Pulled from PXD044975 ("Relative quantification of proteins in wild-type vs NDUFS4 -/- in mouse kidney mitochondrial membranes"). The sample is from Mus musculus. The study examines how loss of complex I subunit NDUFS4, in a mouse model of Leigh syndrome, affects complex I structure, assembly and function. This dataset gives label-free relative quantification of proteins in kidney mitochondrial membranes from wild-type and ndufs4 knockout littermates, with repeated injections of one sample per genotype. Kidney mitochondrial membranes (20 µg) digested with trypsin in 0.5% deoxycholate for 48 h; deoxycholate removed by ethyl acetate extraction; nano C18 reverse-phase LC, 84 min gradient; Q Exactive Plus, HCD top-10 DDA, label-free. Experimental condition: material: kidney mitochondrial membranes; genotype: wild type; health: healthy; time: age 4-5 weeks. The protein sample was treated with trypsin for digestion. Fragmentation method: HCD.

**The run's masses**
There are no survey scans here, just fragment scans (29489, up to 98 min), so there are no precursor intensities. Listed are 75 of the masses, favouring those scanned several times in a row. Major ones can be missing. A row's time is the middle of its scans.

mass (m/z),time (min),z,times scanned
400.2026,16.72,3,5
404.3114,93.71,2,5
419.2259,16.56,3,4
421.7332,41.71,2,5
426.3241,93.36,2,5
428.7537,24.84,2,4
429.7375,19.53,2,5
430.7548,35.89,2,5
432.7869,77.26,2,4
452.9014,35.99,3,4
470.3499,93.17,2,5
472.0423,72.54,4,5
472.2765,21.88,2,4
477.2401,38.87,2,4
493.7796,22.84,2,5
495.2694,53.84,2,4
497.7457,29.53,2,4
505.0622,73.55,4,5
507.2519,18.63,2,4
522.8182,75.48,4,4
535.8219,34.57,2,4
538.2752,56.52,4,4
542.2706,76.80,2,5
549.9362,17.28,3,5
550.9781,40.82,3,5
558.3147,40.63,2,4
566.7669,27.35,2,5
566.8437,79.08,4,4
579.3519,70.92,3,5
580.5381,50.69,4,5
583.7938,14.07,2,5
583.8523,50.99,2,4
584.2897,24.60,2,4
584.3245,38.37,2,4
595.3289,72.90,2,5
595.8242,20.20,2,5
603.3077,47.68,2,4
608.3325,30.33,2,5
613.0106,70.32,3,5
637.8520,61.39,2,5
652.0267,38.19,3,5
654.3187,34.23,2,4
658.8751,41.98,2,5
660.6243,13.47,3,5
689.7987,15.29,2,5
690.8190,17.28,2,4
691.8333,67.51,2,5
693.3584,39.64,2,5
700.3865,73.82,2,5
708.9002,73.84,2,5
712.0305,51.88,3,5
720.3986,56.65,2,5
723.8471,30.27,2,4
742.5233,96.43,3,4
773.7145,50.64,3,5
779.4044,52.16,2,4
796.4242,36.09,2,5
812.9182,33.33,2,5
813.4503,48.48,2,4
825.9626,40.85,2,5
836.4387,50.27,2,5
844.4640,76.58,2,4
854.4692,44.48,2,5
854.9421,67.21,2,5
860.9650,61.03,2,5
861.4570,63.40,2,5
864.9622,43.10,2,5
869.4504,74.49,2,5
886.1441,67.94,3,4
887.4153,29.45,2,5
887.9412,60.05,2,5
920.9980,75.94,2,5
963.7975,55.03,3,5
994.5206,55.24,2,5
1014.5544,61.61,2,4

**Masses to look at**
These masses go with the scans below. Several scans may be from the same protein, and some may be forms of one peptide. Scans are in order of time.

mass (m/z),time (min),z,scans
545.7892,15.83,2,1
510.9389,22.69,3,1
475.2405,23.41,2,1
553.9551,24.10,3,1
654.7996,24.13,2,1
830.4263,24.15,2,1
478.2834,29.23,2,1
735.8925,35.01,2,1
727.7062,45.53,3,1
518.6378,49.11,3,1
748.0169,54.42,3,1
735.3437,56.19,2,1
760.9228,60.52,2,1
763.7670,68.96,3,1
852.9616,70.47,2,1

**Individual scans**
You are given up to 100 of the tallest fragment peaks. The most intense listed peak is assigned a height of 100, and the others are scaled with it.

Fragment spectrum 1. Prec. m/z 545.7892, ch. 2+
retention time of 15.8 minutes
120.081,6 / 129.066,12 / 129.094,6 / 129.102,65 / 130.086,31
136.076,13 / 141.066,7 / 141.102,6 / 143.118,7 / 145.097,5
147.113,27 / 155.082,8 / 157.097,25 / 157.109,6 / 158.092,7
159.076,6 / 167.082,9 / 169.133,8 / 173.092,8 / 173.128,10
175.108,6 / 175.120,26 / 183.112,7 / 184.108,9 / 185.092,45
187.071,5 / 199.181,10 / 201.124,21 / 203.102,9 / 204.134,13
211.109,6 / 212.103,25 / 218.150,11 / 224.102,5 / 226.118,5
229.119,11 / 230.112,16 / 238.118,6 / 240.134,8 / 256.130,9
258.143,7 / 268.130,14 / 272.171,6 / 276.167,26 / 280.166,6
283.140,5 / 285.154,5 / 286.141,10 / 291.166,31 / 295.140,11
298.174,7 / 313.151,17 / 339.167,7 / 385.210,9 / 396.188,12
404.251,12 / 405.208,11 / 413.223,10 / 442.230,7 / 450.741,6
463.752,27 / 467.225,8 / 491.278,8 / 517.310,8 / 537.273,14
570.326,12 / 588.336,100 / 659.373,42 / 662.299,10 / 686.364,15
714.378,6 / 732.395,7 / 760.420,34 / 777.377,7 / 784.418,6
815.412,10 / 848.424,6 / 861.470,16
Match: GATTTAPSLSGK
Confidence in the match: 0.99
Source protein: Catenin beta-1 (Ctnnb1, Q02248)
Annotated peaks: 588.34: y6 | 129.10: y1-H2O | 659.37: y7 | 760.42: y8 | 130.09: y1-NH3 | 291.17: y3 | 147.11: y1 | 212.10: b3-H2O | 313.15: b4-H2O | 230.11: b3 | 861.47: y9 | 537.27: prec-NH3²⁺ | 204.13: y2 | 404.25: y4 | 570.33: y6-H2O | 129.07: b2 | 385.21: internal PSLS | 256.13: internal APS | 491.28: y5 | 240.13: internal LSG-H2O | 258.14: internal LSG | 442.23: internal PSLSG | 298.17: internal PSL | 238.12: internal APS-H2O | 280.17: internal PSL-H2O

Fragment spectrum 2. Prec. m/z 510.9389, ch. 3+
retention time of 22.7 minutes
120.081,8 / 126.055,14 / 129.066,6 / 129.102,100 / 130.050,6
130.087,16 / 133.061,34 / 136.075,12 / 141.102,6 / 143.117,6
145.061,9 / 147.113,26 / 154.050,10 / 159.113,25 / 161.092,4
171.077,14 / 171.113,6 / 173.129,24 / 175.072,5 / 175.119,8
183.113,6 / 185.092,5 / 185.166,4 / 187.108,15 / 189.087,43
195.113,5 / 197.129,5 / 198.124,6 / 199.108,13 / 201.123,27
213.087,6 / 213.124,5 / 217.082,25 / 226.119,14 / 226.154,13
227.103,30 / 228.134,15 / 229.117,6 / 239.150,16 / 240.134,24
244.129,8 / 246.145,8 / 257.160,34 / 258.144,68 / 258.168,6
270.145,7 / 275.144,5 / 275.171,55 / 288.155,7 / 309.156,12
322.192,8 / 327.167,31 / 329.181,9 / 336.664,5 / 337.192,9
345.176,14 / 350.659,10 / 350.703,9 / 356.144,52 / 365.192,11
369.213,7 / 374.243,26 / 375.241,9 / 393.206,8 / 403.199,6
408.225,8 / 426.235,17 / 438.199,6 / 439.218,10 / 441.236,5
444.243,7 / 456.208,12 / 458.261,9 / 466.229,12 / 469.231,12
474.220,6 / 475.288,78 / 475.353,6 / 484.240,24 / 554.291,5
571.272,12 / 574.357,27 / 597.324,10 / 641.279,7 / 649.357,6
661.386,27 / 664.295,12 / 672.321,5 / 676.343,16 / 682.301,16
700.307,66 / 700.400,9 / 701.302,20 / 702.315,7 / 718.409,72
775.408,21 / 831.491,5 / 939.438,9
Match: SEKPEELGSVTVQK
Confidence in the match: 0.99
Source protein: Mitochondrial carrier homolog 2 (Mtch2, Q791V5)
Annotated peaks: 129.10: y1-H2O | 475.29: y4 | 718.41: y7 | 258.14: y2-NH3 | 700.31: b6 | 275.17: y2 | 356.14: internal PEE | 189.09: a2 | 257.16: y2-H2O | 327.17: b3-H2O | 227.10: internal PE | 574.36: y5 | 661.39: y6 | 201.12: internal VT | 374.24: y3 | 147.11: y1 | 159.11: internal SV-CO | 217.08: b2 | 484.24: internal EKPE | 173.13: internal VT-CO | 682.30: b6-H2O | 130.09: y1-NH3 | 187.11: internal SV | 228.13: internal VQ | 226.12: internal GSV-H2O | 345.18: b3 | 226.15: internal KP | 199.11: internal PE-CO | 469.23: internal PEEL | 571.27: b5 | 350.66: b6²⁺ | 458.26: y4-NH3 | 350.70: y7-H2O²⁺ | 700.40: y7-H2O | 939.44: b9-H2O | 145.06: internal GS | 329.18: internal TVQ | 322.19: y6-H2O²⁺ | 244.13: internal GSV | 288.16: internal SVT | 270.15: internal SVT-H2O | 171.11: internal LG | 649.36: y12-NH3²⁺ | 183.11: internal VT-H2O | 143.12: internal LG-CO | 672.32: a6 | 831.49: y8

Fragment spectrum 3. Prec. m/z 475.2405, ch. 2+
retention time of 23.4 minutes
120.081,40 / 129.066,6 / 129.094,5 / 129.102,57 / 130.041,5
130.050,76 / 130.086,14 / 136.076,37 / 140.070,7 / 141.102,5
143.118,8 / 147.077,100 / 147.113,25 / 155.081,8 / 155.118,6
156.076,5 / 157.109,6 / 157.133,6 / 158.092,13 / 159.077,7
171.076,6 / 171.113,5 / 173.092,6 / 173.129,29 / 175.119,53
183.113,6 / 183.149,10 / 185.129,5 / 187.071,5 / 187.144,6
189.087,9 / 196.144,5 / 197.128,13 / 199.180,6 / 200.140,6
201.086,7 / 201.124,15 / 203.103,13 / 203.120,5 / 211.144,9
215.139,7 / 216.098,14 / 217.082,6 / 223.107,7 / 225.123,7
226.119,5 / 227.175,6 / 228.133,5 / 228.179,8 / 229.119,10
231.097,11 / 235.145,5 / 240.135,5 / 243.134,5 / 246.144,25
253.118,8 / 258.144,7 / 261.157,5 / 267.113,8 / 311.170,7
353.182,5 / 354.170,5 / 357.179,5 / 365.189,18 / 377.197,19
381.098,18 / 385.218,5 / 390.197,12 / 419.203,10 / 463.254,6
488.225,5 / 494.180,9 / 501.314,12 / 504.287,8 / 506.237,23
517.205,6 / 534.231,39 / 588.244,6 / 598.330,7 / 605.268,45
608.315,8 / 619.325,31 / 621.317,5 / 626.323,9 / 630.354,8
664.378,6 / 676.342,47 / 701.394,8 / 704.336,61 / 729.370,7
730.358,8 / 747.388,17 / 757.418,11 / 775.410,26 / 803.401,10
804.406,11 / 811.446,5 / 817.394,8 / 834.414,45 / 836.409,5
Match: RFDDAVVQ
Confidence in the match: 0.98
Source protein: Heat shock cognate 71 kDa protein (Hspa8, P63017)
Annotated peaks: 147.08: y1 | 130.05: y1-NH3 | 704.34: b6 | 676.34: a6 | 605.27: b5 | 120.08: Imm-F | 534.23: b4 | 775.41: a7 | 246.14: y2 | 506.24: a4 | 229.12: y2-NH3 | 419.20: b3 | 803.40: b7 | 517.21: b4-NH3 | 129.07: y1-H2O | 588.24: b5-NH3 | 228.13: y2-H2O

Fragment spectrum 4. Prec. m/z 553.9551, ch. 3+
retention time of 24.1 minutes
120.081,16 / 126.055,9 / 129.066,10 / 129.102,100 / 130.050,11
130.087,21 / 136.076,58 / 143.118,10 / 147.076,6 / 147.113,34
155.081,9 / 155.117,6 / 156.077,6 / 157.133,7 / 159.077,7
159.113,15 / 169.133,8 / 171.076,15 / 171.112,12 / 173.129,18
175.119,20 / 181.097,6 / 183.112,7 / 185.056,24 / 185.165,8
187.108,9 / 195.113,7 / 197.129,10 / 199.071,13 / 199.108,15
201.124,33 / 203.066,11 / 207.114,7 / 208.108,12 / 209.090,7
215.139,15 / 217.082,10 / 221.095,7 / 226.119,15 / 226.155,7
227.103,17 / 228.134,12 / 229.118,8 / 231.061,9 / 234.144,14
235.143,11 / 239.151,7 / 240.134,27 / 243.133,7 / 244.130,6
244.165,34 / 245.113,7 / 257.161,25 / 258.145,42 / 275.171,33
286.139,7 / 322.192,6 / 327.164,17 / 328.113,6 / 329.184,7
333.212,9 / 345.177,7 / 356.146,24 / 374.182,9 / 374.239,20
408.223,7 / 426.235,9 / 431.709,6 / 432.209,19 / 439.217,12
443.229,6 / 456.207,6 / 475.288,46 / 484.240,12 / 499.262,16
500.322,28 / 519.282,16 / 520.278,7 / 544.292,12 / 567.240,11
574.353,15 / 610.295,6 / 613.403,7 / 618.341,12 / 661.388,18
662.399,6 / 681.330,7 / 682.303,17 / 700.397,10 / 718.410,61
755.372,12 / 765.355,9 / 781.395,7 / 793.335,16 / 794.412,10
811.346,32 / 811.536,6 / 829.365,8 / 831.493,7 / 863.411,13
Relative to scan 2, this peptide measures about 129.05 Da heavier. Shared peaks include scan 2's y1, y2, y3, y4, y5, y6, y7 and y8.
Match: ESEKPEELGSVTVQK
Confidence in the match: 0.99
Source protein: Mitochondrial carrier homolog 2 (Mtch2, Q791V5)
Annotated peaks: 129.10: y1-H2O | 718.41: y7 | 475.29: y4 | 258.15: y2-NH3 | 147.11: y1 | 275.17: y2 | 811.35: b7-H2O | 257.16: y2-H2O | 356.15: internal PEE | 130.09: y1-NH3 | 374.24: y3 | 661.39: y6 | 682.30: b6-H2O | 327.16: internal SEK-H2O | 226.12: internal GSV-H2O | 574.35: y5 | 199.07: b2-H2O | 484.24: internal EKPE | 700.40: y7-H2O | 217.08: b2 | 345.18: internal SEK | 831.49: y8 | 329.18: internal TVQ | 286.14: b5²⁺ | 322.19: y6-H2O²⁺ | 244.13: internal GSV | 456.21: b4-H2O | 328.11: b3-H2O

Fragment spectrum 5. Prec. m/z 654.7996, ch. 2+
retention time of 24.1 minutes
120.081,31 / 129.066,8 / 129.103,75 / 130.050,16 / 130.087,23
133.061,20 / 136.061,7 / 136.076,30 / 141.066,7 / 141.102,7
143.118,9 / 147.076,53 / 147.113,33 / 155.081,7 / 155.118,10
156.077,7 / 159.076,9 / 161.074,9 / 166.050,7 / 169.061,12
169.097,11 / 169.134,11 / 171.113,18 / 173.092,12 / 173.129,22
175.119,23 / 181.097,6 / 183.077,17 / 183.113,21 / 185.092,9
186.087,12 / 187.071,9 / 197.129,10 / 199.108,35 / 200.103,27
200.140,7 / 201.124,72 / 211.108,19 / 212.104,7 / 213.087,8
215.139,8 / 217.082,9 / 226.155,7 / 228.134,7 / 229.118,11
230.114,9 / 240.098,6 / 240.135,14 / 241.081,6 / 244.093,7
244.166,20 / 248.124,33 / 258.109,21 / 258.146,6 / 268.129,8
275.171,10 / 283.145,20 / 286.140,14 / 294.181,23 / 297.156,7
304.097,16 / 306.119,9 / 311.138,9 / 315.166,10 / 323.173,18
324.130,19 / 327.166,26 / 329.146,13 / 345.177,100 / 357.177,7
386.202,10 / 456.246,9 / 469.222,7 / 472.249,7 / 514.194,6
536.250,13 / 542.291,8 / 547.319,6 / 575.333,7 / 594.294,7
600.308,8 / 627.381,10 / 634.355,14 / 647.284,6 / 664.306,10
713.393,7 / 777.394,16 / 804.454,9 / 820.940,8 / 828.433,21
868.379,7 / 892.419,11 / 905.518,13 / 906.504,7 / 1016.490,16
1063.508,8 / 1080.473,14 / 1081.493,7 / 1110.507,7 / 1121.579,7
Match: EVGMDLQNM[+15.9949]GAK
Confidence in the match: 0.99
Source protein: Hydroxyacid-oxoacid transhydrogenase, mitochondrial (Adhfe1, Q8R0N6)
Annotated peaks: 129.10: y1-H2O | 201.12: a2 | 147.11: y1 | 130.09: y1-NH3 | 211.11: b2-H2O | 777.39: y7 | 1080.47: y10 | 286.14: b3 | 536.25: y5 | 892.42: y8 | 229.12: b2 | 275.17: y3 | 664.31: y6 | 600.31: y6-CH4SO | 268.13: b3-H2O | 200.14: y2-H2O | 713.39: y7-CH4SO | 472.25: y5-CH4SO | 514.19: b5-H2O | 647.28: y6-NH3 | 258.15: a3

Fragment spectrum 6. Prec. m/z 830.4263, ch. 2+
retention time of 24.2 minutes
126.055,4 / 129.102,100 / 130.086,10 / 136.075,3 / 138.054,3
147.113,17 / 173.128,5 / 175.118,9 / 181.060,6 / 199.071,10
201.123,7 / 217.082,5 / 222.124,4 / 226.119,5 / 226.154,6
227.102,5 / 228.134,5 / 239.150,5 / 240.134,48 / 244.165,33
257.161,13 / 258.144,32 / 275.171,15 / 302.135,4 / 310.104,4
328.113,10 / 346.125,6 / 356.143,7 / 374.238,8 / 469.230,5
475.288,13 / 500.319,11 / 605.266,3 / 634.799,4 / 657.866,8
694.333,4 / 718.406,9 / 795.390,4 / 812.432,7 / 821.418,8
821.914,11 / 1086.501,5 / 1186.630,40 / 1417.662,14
Same neutral mass as scan 4, in a different charge state and at about the same time. Recurring here: that scan's b2, y1, y2, y3, y4 and y7.
Match: ESEKPEELGSVTVQK
Confidence in the match: 0.99
Source protein: Mitochondrial carrier homolog 2 (Mtch2, Q791V5)
Annotated peaks: 129.10: y1-H2O | 1186.63: y11 | 258.14: y2-NH3 | 147.11: y1 | 275.17: y2 | 475.29: y4 | 257.16: y2-H2O | 821.91: prec-NH3²⁺ | 328.11: b3-H2O | 199.07: b2-H2O | 130.09: y1-NH3 | 718.41: y7 | 657.87: y12²⁺ | 374.24: y3 | 821.42: prec-H2O²⁺ | 356.14: internal PEE | 346.13: b3 | 217.08: b2 | 469.23: internal PEEL | 1086.50: b10 | 634.80: b12-H2O²⁺

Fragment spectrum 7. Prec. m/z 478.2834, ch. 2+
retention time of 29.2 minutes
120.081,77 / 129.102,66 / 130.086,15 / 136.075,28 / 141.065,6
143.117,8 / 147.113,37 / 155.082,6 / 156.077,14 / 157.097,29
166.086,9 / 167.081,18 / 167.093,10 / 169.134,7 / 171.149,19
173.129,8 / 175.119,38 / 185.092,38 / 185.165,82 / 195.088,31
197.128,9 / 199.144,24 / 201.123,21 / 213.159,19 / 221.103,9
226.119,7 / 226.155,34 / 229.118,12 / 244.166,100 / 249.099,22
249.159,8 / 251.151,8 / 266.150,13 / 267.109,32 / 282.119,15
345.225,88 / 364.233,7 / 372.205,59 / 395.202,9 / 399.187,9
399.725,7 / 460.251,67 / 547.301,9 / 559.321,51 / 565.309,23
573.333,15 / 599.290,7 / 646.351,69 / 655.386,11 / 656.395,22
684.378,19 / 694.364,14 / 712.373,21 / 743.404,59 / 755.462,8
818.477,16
Match: LVPSVN[+0.9840]GIR
Confidence in the match: 0.99
Source protein: C-1-tetrahydrofolate synthase, cytoplasmic (Mthfd1, Q922D8)
Annotated peaks: 345.23: y3 | 185.17: a2 | 646.35: y6 | 460.25: y4 | 372.21: y7²⁺ | 743.40: y7 | 559.32: y5 | 175.12: y1 | 213.16: b2 | 399.19: internal PSVN[+0.9840]

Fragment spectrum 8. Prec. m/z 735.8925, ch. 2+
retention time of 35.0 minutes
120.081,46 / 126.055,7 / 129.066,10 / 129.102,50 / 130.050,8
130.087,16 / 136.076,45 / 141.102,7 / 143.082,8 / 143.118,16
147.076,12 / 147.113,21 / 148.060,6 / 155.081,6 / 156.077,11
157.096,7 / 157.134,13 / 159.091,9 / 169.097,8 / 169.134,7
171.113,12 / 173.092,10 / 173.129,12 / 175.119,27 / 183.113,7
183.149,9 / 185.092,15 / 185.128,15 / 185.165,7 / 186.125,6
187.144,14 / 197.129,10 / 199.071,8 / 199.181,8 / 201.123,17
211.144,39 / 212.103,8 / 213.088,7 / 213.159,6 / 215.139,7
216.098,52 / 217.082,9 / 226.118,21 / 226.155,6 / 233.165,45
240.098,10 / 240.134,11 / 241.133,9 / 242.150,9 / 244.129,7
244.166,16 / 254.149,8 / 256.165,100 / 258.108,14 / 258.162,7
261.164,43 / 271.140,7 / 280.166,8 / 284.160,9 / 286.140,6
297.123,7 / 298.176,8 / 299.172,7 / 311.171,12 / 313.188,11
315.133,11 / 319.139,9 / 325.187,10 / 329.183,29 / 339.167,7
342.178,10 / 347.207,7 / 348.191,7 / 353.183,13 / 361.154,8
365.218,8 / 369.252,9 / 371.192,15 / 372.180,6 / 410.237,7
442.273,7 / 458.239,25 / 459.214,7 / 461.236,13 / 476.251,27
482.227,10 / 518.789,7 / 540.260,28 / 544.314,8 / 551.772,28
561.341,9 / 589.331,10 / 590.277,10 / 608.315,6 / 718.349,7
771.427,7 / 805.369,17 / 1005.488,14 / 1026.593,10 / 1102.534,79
Match: AAILPSLSQEGQEK
Confidence in the match: 0.99
Source protein: Regulator of microtubule dynamics protein 3 (Rmdn3, Q3UJU9)
Annotated peaks: 256.17: b3 | 1102.53: y10 | 129.10: y1-H2O | 329.18: internal LSQ | 551.77: y10²⁺ | 147.11: y1 | 805.37: y7 | 130.09: y1-NH3 | 1005.49: y9 | 461.24: y4 | 311.17: internal LSQ-H2O | 590.28: y5 | 369.25: b4 | 280.17: internal LPS-H2O | 143.08: b2 | 298.18: internal LPS | 608.32: y11²⁺

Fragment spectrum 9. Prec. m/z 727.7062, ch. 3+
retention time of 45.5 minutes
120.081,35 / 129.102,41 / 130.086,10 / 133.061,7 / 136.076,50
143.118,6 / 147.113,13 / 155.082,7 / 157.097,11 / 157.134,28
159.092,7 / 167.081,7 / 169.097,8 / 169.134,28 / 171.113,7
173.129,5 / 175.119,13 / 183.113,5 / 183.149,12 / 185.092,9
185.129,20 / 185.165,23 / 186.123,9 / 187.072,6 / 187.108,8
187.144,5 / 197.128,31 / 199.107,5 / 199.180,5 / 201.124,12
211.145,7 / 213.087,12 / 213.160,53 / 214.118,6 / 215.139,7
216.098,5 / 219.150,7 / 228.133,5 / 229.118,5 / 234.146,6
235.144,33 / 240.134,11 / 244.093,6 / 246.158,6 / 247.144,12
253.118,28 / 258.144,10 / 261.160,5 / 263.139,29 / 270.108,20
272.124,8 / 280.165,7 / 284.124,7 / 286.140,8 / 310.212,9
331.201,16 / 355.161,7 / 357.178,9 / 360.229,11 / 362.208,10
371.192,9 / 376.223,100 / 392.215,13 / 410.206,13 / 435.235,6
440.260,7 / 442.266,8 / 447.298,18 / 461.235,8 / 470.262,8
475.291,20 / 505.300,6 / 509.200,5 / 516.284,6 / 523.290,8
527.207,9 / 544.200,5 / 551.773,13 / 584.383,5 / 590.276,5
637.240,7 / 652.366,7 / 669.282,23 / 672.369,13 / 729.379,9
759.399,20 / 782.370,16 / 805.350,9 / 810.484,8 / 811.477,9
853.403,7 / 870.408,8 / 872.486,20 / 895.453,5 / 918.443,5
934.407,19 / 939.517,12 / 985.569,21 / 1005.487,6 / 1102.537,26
Relative to scan 8, this peptide measures about 710.33 Da heavier. The peaks in common include that scan's y1, y4, y5, y9, y10 and y10²⁺. Shifted by that mass: scan 8's b2 to 853.40 (b10 here).
Match: AIPGEAGDAAILPSLSQEGQEK
Confidence in the match: 0.90
Source protein: Regulator of microtubule dynamics protein 3 (Rmdn3, Q3UJU9)
Annotated peaks: 129.10: y1-H2O | 157.13: a2 | 1102.54: y10 | 185.13: b2 | 782.37: b9 | 147.11: y1 | 551.77: y10²⁺ | 258.14: y2-H2O | 130.09: y1-NH3 | 461.24: y4 | 853.40: b10 | 1005.49: y9 | 590.28: y5 | 918.44: y8

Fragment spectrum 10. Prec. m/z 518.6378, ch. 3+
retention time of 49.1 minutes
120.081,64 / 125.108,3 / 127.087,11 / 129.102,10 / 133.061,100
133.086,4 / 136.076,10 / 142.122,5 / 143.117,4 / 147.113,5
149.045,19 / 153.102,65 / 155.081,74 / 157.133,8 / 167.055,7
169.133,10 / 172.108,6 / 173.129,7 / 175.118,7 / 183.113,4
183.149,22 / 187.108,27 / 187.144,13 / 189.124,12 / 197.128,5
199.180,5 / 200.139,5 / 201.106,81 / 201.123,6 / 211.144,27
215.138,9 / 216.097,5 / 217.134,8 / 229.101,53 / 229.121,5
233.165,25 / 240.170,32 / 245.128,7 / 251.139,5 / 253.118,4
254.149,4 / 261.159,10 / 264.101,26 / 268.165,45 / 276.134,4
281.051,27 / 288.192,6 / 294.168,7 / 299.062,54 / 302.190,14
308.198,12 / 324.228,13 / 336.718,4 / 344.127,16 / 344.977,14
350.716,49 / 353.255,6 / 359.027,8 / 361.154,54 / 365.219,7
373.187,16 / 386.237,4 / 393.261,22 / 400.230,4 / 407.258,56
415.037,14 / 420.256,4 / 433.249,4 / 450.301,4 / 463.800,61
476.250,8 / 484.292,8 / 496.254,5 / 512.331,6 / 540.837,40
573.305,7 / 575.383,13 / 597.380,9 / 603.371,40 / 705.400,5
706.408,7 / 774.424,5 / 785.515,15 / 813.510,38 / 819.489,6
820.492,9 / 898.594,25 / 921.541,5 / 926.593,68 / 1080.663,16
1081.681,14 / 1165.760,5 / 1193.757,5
Match: TGSDLGIPKNPTIIK
Confidence in the match: 0.60
Other contenders: another sequence or form, probability 0.40
Source protein: Reticulon-3 (Rtn3, Q9ES97), if the peptide is right
Annotated peaks: 407.26: y7²⁺ | 540.84: y10²⁺ | 813.51: y7 | 1080.66: y10 | 187.14: y3²⁺ | 129.10: y1-H2O | 597.38: y11²⁺ | 512.33: y9²⁺ | 147.11: y1 | 1193.76: y11

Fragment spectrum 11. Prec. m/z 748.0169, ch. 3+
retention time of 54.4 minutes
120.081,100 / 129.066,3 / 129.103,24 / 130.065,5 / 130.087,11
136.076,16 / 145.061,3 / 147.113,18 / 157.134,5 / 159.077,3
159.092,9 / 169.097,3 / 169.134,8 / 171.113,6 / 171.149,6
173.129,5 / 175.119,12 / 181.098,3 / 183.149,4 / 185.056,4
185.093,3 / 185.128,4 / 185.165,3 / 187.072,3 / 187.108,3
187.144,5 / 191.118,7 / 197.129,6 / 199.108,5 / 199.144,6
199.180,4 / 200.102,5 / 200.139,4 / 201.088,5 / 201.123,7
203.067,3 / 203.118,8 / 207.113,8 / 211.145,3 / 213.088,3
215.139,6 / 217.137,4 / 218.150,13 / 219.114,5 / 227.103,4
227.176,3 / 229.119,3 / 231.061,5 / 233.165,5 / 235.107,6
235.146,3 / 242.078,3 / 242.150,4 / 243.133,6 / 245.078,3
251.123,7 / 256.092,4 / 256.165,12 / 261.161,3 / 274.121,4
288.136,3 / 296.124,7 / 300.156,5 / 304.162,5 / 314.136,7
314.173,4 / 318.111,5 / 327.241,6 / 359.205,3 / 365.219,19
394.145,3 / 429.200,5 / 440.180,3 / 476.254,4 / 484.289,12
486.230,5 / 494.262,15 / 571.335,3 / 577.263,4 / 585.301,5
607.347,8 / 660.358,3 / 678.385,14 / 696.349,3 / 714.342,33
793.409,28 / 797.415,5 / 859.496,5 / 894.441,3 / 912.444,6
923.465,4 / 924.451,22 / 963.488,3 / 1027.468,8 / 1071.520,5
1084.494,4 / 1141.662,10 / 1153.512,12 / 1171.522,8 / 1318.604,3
Match: DDVRVEPTDGSFMDAIEFAK
Confidence in the match: 0.99
Source protein: Hydroxyacid-oxoacid transhydrogenase, mitochondrial (Adhfe1, Q8R0N6)
Annotated peaks: 120.08: Imm-F | 714.34: b6 | 793.41: y7 | 129.10: y1-H2O | 924.45: y8 | 365.22: y3 | 147.11: y1 | 494.26: y4 | 678.39: y6 | 218.15: y2 | 1153.51: b11-H2O | 484.29: internal VRVE | 130.09: y1-NH3 | 1171.52: b11 | 1027.47: b9 | 607.35: y5 | 314.14: internal PTD | 201.12: y2-NH3 | 296.12: internal PTD-H2O | 191.12: internal FA-CO | 215.14: internal IE-CO | 171.11: internal PT-CO | 912.44: b8 | 243.13: internal IE | 235.11: b4-NH3²⁺ | 300.16: internal DAI | 199.11: internal PT | 219.11: internal FA | 157.13: internal AI-CO | 486.23: b4 | 318.11: internal MDA | 585.30: b5 | 1071.52: y9 | 429.20: internal DAIE | 231.06: b2 | 1084.49: b10 | 185.13: internal AI | 577.26: b11-H2O²⁺ | 200.14: y2-H2O | 476.25: y4-H2O | 314.17: internal AIE | 227.10: internal EP | 203.07: a2 | 1318.60: b12 | 394.15: internal FMD | 229.12: internal VE | 181.10: internal PT-H2O | 145.06: internal GS | 159.08: internal DA-CO | 894.44: b8-H2O | 187.07: internal DA

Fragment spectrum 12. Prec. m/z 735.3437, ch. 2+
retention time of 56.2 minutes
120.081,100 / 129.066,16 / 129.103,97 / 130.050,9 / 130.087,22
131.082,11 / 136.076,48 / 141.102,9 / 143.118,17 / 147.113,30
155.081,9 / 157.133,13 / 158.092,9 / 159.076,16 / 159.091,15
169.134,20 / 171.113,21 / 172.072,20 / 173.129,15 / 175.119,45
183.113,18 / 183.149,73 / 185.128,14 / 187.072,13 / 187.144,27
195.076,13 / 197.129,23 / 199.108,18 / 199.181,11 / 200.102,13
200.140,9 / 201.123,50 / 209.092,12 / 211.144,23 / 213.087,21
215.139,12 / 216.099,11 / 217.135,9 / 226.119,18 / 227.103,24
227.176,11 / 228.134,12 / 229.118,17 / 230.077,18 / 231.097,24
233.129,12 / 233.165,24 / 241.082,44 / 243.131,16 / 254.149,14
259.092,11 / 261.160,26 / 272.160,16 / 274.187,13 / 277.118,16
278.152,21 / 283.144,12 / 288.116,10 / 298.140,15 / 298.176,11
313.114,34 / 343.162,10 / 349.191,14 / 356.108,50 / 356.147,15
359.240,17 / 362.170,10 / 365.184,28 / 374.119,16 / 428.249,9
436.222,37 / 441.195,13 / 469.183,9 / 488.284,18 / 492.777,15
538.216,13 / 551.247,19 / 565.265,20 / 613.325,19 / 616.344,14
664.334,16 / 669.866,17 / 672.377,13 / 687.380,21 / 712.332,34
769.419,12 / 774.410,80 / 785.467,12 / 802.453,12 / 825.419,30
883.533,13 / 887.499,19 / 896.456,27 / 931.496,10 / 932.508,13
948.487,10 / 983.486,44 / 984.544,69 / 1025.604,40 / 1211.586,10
Match: EEDLSALFEASMK
Confidence in the match: 0.99
Source protein: Hydroxyacid-oxoacid transhydrogenase, mitochondrial (Adhfe1, Q8R0N6)
Annotated peaks: 120.08: Imm-F | 129.10: y1-H2O | 356.11: b3-H2O | 241.08: b2-H2O | 983.49: y9 | 436.22: y4 | 712.33: y6 | 825.42: y7 | 147.11: y1 | 365.18: y3 | 896.46: y8 | 231.10: a2 | 130.09: y1-NH3 | 278.15: y2 | 565.27: y5 | 374.12: b3 | 272.16: internal LSA | 254.15: internal LSA-H2O | 259.09: b2 | 1211.59: y11

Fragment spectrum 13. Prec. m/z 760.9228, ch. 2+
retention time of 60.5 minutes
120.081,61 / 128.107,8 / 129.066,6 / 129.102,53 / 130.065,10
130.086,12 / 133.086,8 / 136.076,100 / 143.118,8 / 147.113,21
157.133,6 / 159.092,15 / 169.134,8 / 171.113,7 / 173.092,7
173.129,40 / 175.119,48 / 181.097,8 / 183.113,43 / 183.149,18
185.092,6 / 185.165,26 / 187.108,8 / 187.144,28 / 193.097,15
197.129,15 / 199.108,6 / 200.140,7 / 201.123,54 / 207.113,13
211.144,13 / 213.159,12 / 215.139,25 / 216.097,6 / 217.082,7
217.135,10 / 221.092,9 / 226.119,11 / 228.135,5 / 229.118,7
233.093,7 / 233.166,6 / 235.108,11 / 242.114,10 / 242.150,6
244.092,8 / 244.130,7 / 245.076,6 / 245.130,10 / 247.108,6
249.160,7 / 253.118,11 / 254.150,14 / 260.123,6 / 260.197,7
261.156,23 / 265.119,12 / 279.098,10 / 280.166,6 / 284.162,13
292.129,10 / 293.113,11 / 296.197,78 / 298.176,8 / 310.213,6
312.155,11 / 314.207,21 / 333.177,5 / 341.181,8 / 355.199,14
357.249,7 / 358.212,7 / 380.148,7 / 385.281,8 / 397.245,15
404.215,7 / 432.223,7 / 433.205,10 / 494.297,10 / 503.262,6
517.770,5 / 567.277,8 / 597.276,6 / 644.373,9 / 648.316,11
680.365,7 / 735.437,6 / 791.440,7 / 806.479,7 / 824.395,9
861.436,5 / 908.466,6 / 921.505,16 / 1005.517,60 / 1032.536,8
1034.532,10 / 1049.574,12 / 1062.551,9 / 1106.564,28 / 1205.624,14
Match: LSATVQDALQSFLK
Confidence in the match: 0.99
Source protein: Regulator of microtubule dynamics protein 3 (Rmdn3, Q3UJU9)
Annotated peaks: 120.08: Imm-F | 201.12: b2 | 129.10: y1-H2O | 183.11: b2-H2O | 173.13: a2 | 147.11: y1 | 921.51: y8 | 355.20: b4-H2O | 254.15: b3-H2O | 130.09: y1-NH3 | 494.30: y4 | 242.11: internal SAT-H2O | 1032.54: y9-NH3 | 260.20: y2 | 806.48: y7 | 260.12: internal SAT | 735.44: y6

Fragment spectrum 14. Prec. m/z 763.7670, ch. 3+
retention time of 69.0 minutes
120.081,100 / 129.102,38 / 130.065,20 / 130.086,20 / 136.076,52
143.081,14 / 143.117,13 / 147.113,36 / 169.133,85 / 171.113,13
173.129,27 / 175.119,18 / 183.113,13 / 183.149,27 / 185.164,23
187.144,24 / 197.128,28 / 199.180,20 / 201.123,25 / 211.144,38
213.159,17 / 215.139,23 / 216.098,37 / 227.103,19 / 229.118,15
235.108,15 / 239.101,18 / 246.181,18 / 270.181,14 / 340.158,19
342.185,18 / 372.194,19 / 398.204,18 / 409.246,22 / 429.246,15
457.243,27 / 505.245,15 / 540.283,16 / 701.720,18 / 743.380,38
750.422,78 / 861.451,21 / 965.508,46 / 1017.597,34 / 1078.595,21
Match: AASQVLLGSGLTILSQPLMYVK
Confidence in the match: 0.90
Source protein: Mitochondrial carrier homolog 2 (Mtch2, Q791V5)
Annotated peaks: 750.42: y6 | 136.08: Imm-Y | 965.51: y8 | 129.10: y1-H2O | 147.11: y1 | 457.24: b5 | 409.25: y3 | 1078.60: y9 | 861.45: y7-NH3 | 130.09: y1-NH3 | 340.16: b4-H2O | 342.19: internal PLM | 246.18: y2 | 540.28: y4 | 505.25: internal PLMY | 429.25: a5 | 143.08: b2

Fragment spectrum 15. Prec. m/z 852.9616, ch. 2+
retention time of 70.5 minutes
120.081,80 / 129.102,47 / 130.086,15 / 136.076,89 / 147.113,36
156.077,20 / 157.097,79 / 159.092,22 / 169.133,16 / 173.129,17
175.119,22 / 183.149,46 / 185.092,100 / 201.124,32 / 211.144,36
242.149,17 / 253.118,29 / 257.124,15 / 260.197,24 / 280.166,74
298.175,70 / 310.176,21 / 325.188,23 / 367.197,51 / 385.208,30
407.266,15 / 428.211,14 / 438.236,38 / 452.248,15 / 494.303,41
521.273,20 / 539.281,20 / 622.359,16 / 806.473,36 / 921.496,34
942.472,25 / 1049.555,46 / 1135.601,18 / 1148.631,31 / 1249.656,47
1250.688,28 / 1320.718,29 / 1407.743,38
Relative to scan 13, the neutral mass is about 184.08 Da heavier. Recurring here: scan 13's y1, y2, y4, y7 and y8. Shifted by that mass: that scan's b2 to 385.21 (b4 here).
Match: SPLSATVQDALQSFLK
Confidence in the match: 0.99
Source protein: Regulator of microtubule dynamics protein 3 (Rmdn3, Q3UJU9)
Annotated peaks: 185.09: b2 | 120.08: Imm-F | 157.10: a2 | 280.17: b3-H2O | 298.18: b3 | 367.20: b4-H2O | 129.10: y1-H2O | 1249.66: y11 | 1049.56: y9 | 183.15: internal PL-CO | 494.30: y4 | 438.24: b5-H2O | 1407.74: y13 | 211.14: internal PL | 806.47: y7 | 147.11: y1 | 921.50: y8 | 201.12: internal LS | 1148.63: y10 | 385.21: b4 | 1320.72: y12 | 260.20: y2 | 539.28: b6-H2O | 242.15: internal LQ | 173.13: internal LS-CO | 622.36: y5 | 407.27: y3 | 130.09: y1-NH3 | 452.25: y8-H2O²⁺ | 428.21: internal QDAL

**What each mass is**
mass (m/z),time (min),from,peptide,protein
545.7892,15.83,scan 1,GATTTAPSLSGK,Ctnnb1
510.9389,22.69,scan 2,SEKPEELGSVTVQK,Mtch2
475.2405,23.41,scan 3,RFDDAVVQ,Hspa8
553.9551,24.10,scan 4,ESEKPEELGSVTVQK,Mtch2
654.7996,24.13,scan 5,EVGMDLQNM[+15.9949]GAK,Adhfe1
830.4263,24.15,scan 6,ESEKPEELGSVTVQK,Mtch2
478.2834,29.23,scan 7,LVPSVN[+0.9840]GIR,Mthfd1
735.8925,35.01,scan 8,AAILPSLSQEGQEK,Rmdn3
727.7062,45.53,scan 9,AIPGEAGDAAILPSLSQEGQEK,Rmdn3
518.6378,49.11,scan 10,TGSDLGIPKNPTIIK (uncertain),"Rtn3, if the peptide is right"
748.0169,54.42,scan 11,DDVRVEPTDGSFMDAIEFAK,Adhfe1
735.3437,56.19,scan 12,EEDLSALFEASMK,Adhfe1
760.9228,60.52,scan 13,LSATVQDALQSFLK,Rmdn3
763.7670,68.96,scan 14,AASQVLLGSGLTILSQPLMYVK,Mtch2
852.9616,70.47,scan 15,SPLSATVQDALQSFLK,Rmdn3

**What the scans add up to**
- Scans 2, 4, 6 and 14: 3 peptides of Mitochondrial carrier homolog 2 (Mtch2, Q791V5). These scans cover residues 4-25 and 97-111 of its 303 residues.
- Scans 5, 11 and 12: 3 peptides of Hydroxyacid-oxoacid transhydrogenase, mitochondrial (Adhfe1, Q8R0N6). These scans cover residues 61-72, 106-125 and 451-463 of its 465 residues.
- Scans 8, 9, 13 and 15: 4 peptides of Regulator of microtubule dynamics protein 3 (Rmdn3, Q3UJU9). These scans cover residues 68-89 and 394-409 of its 470 residues.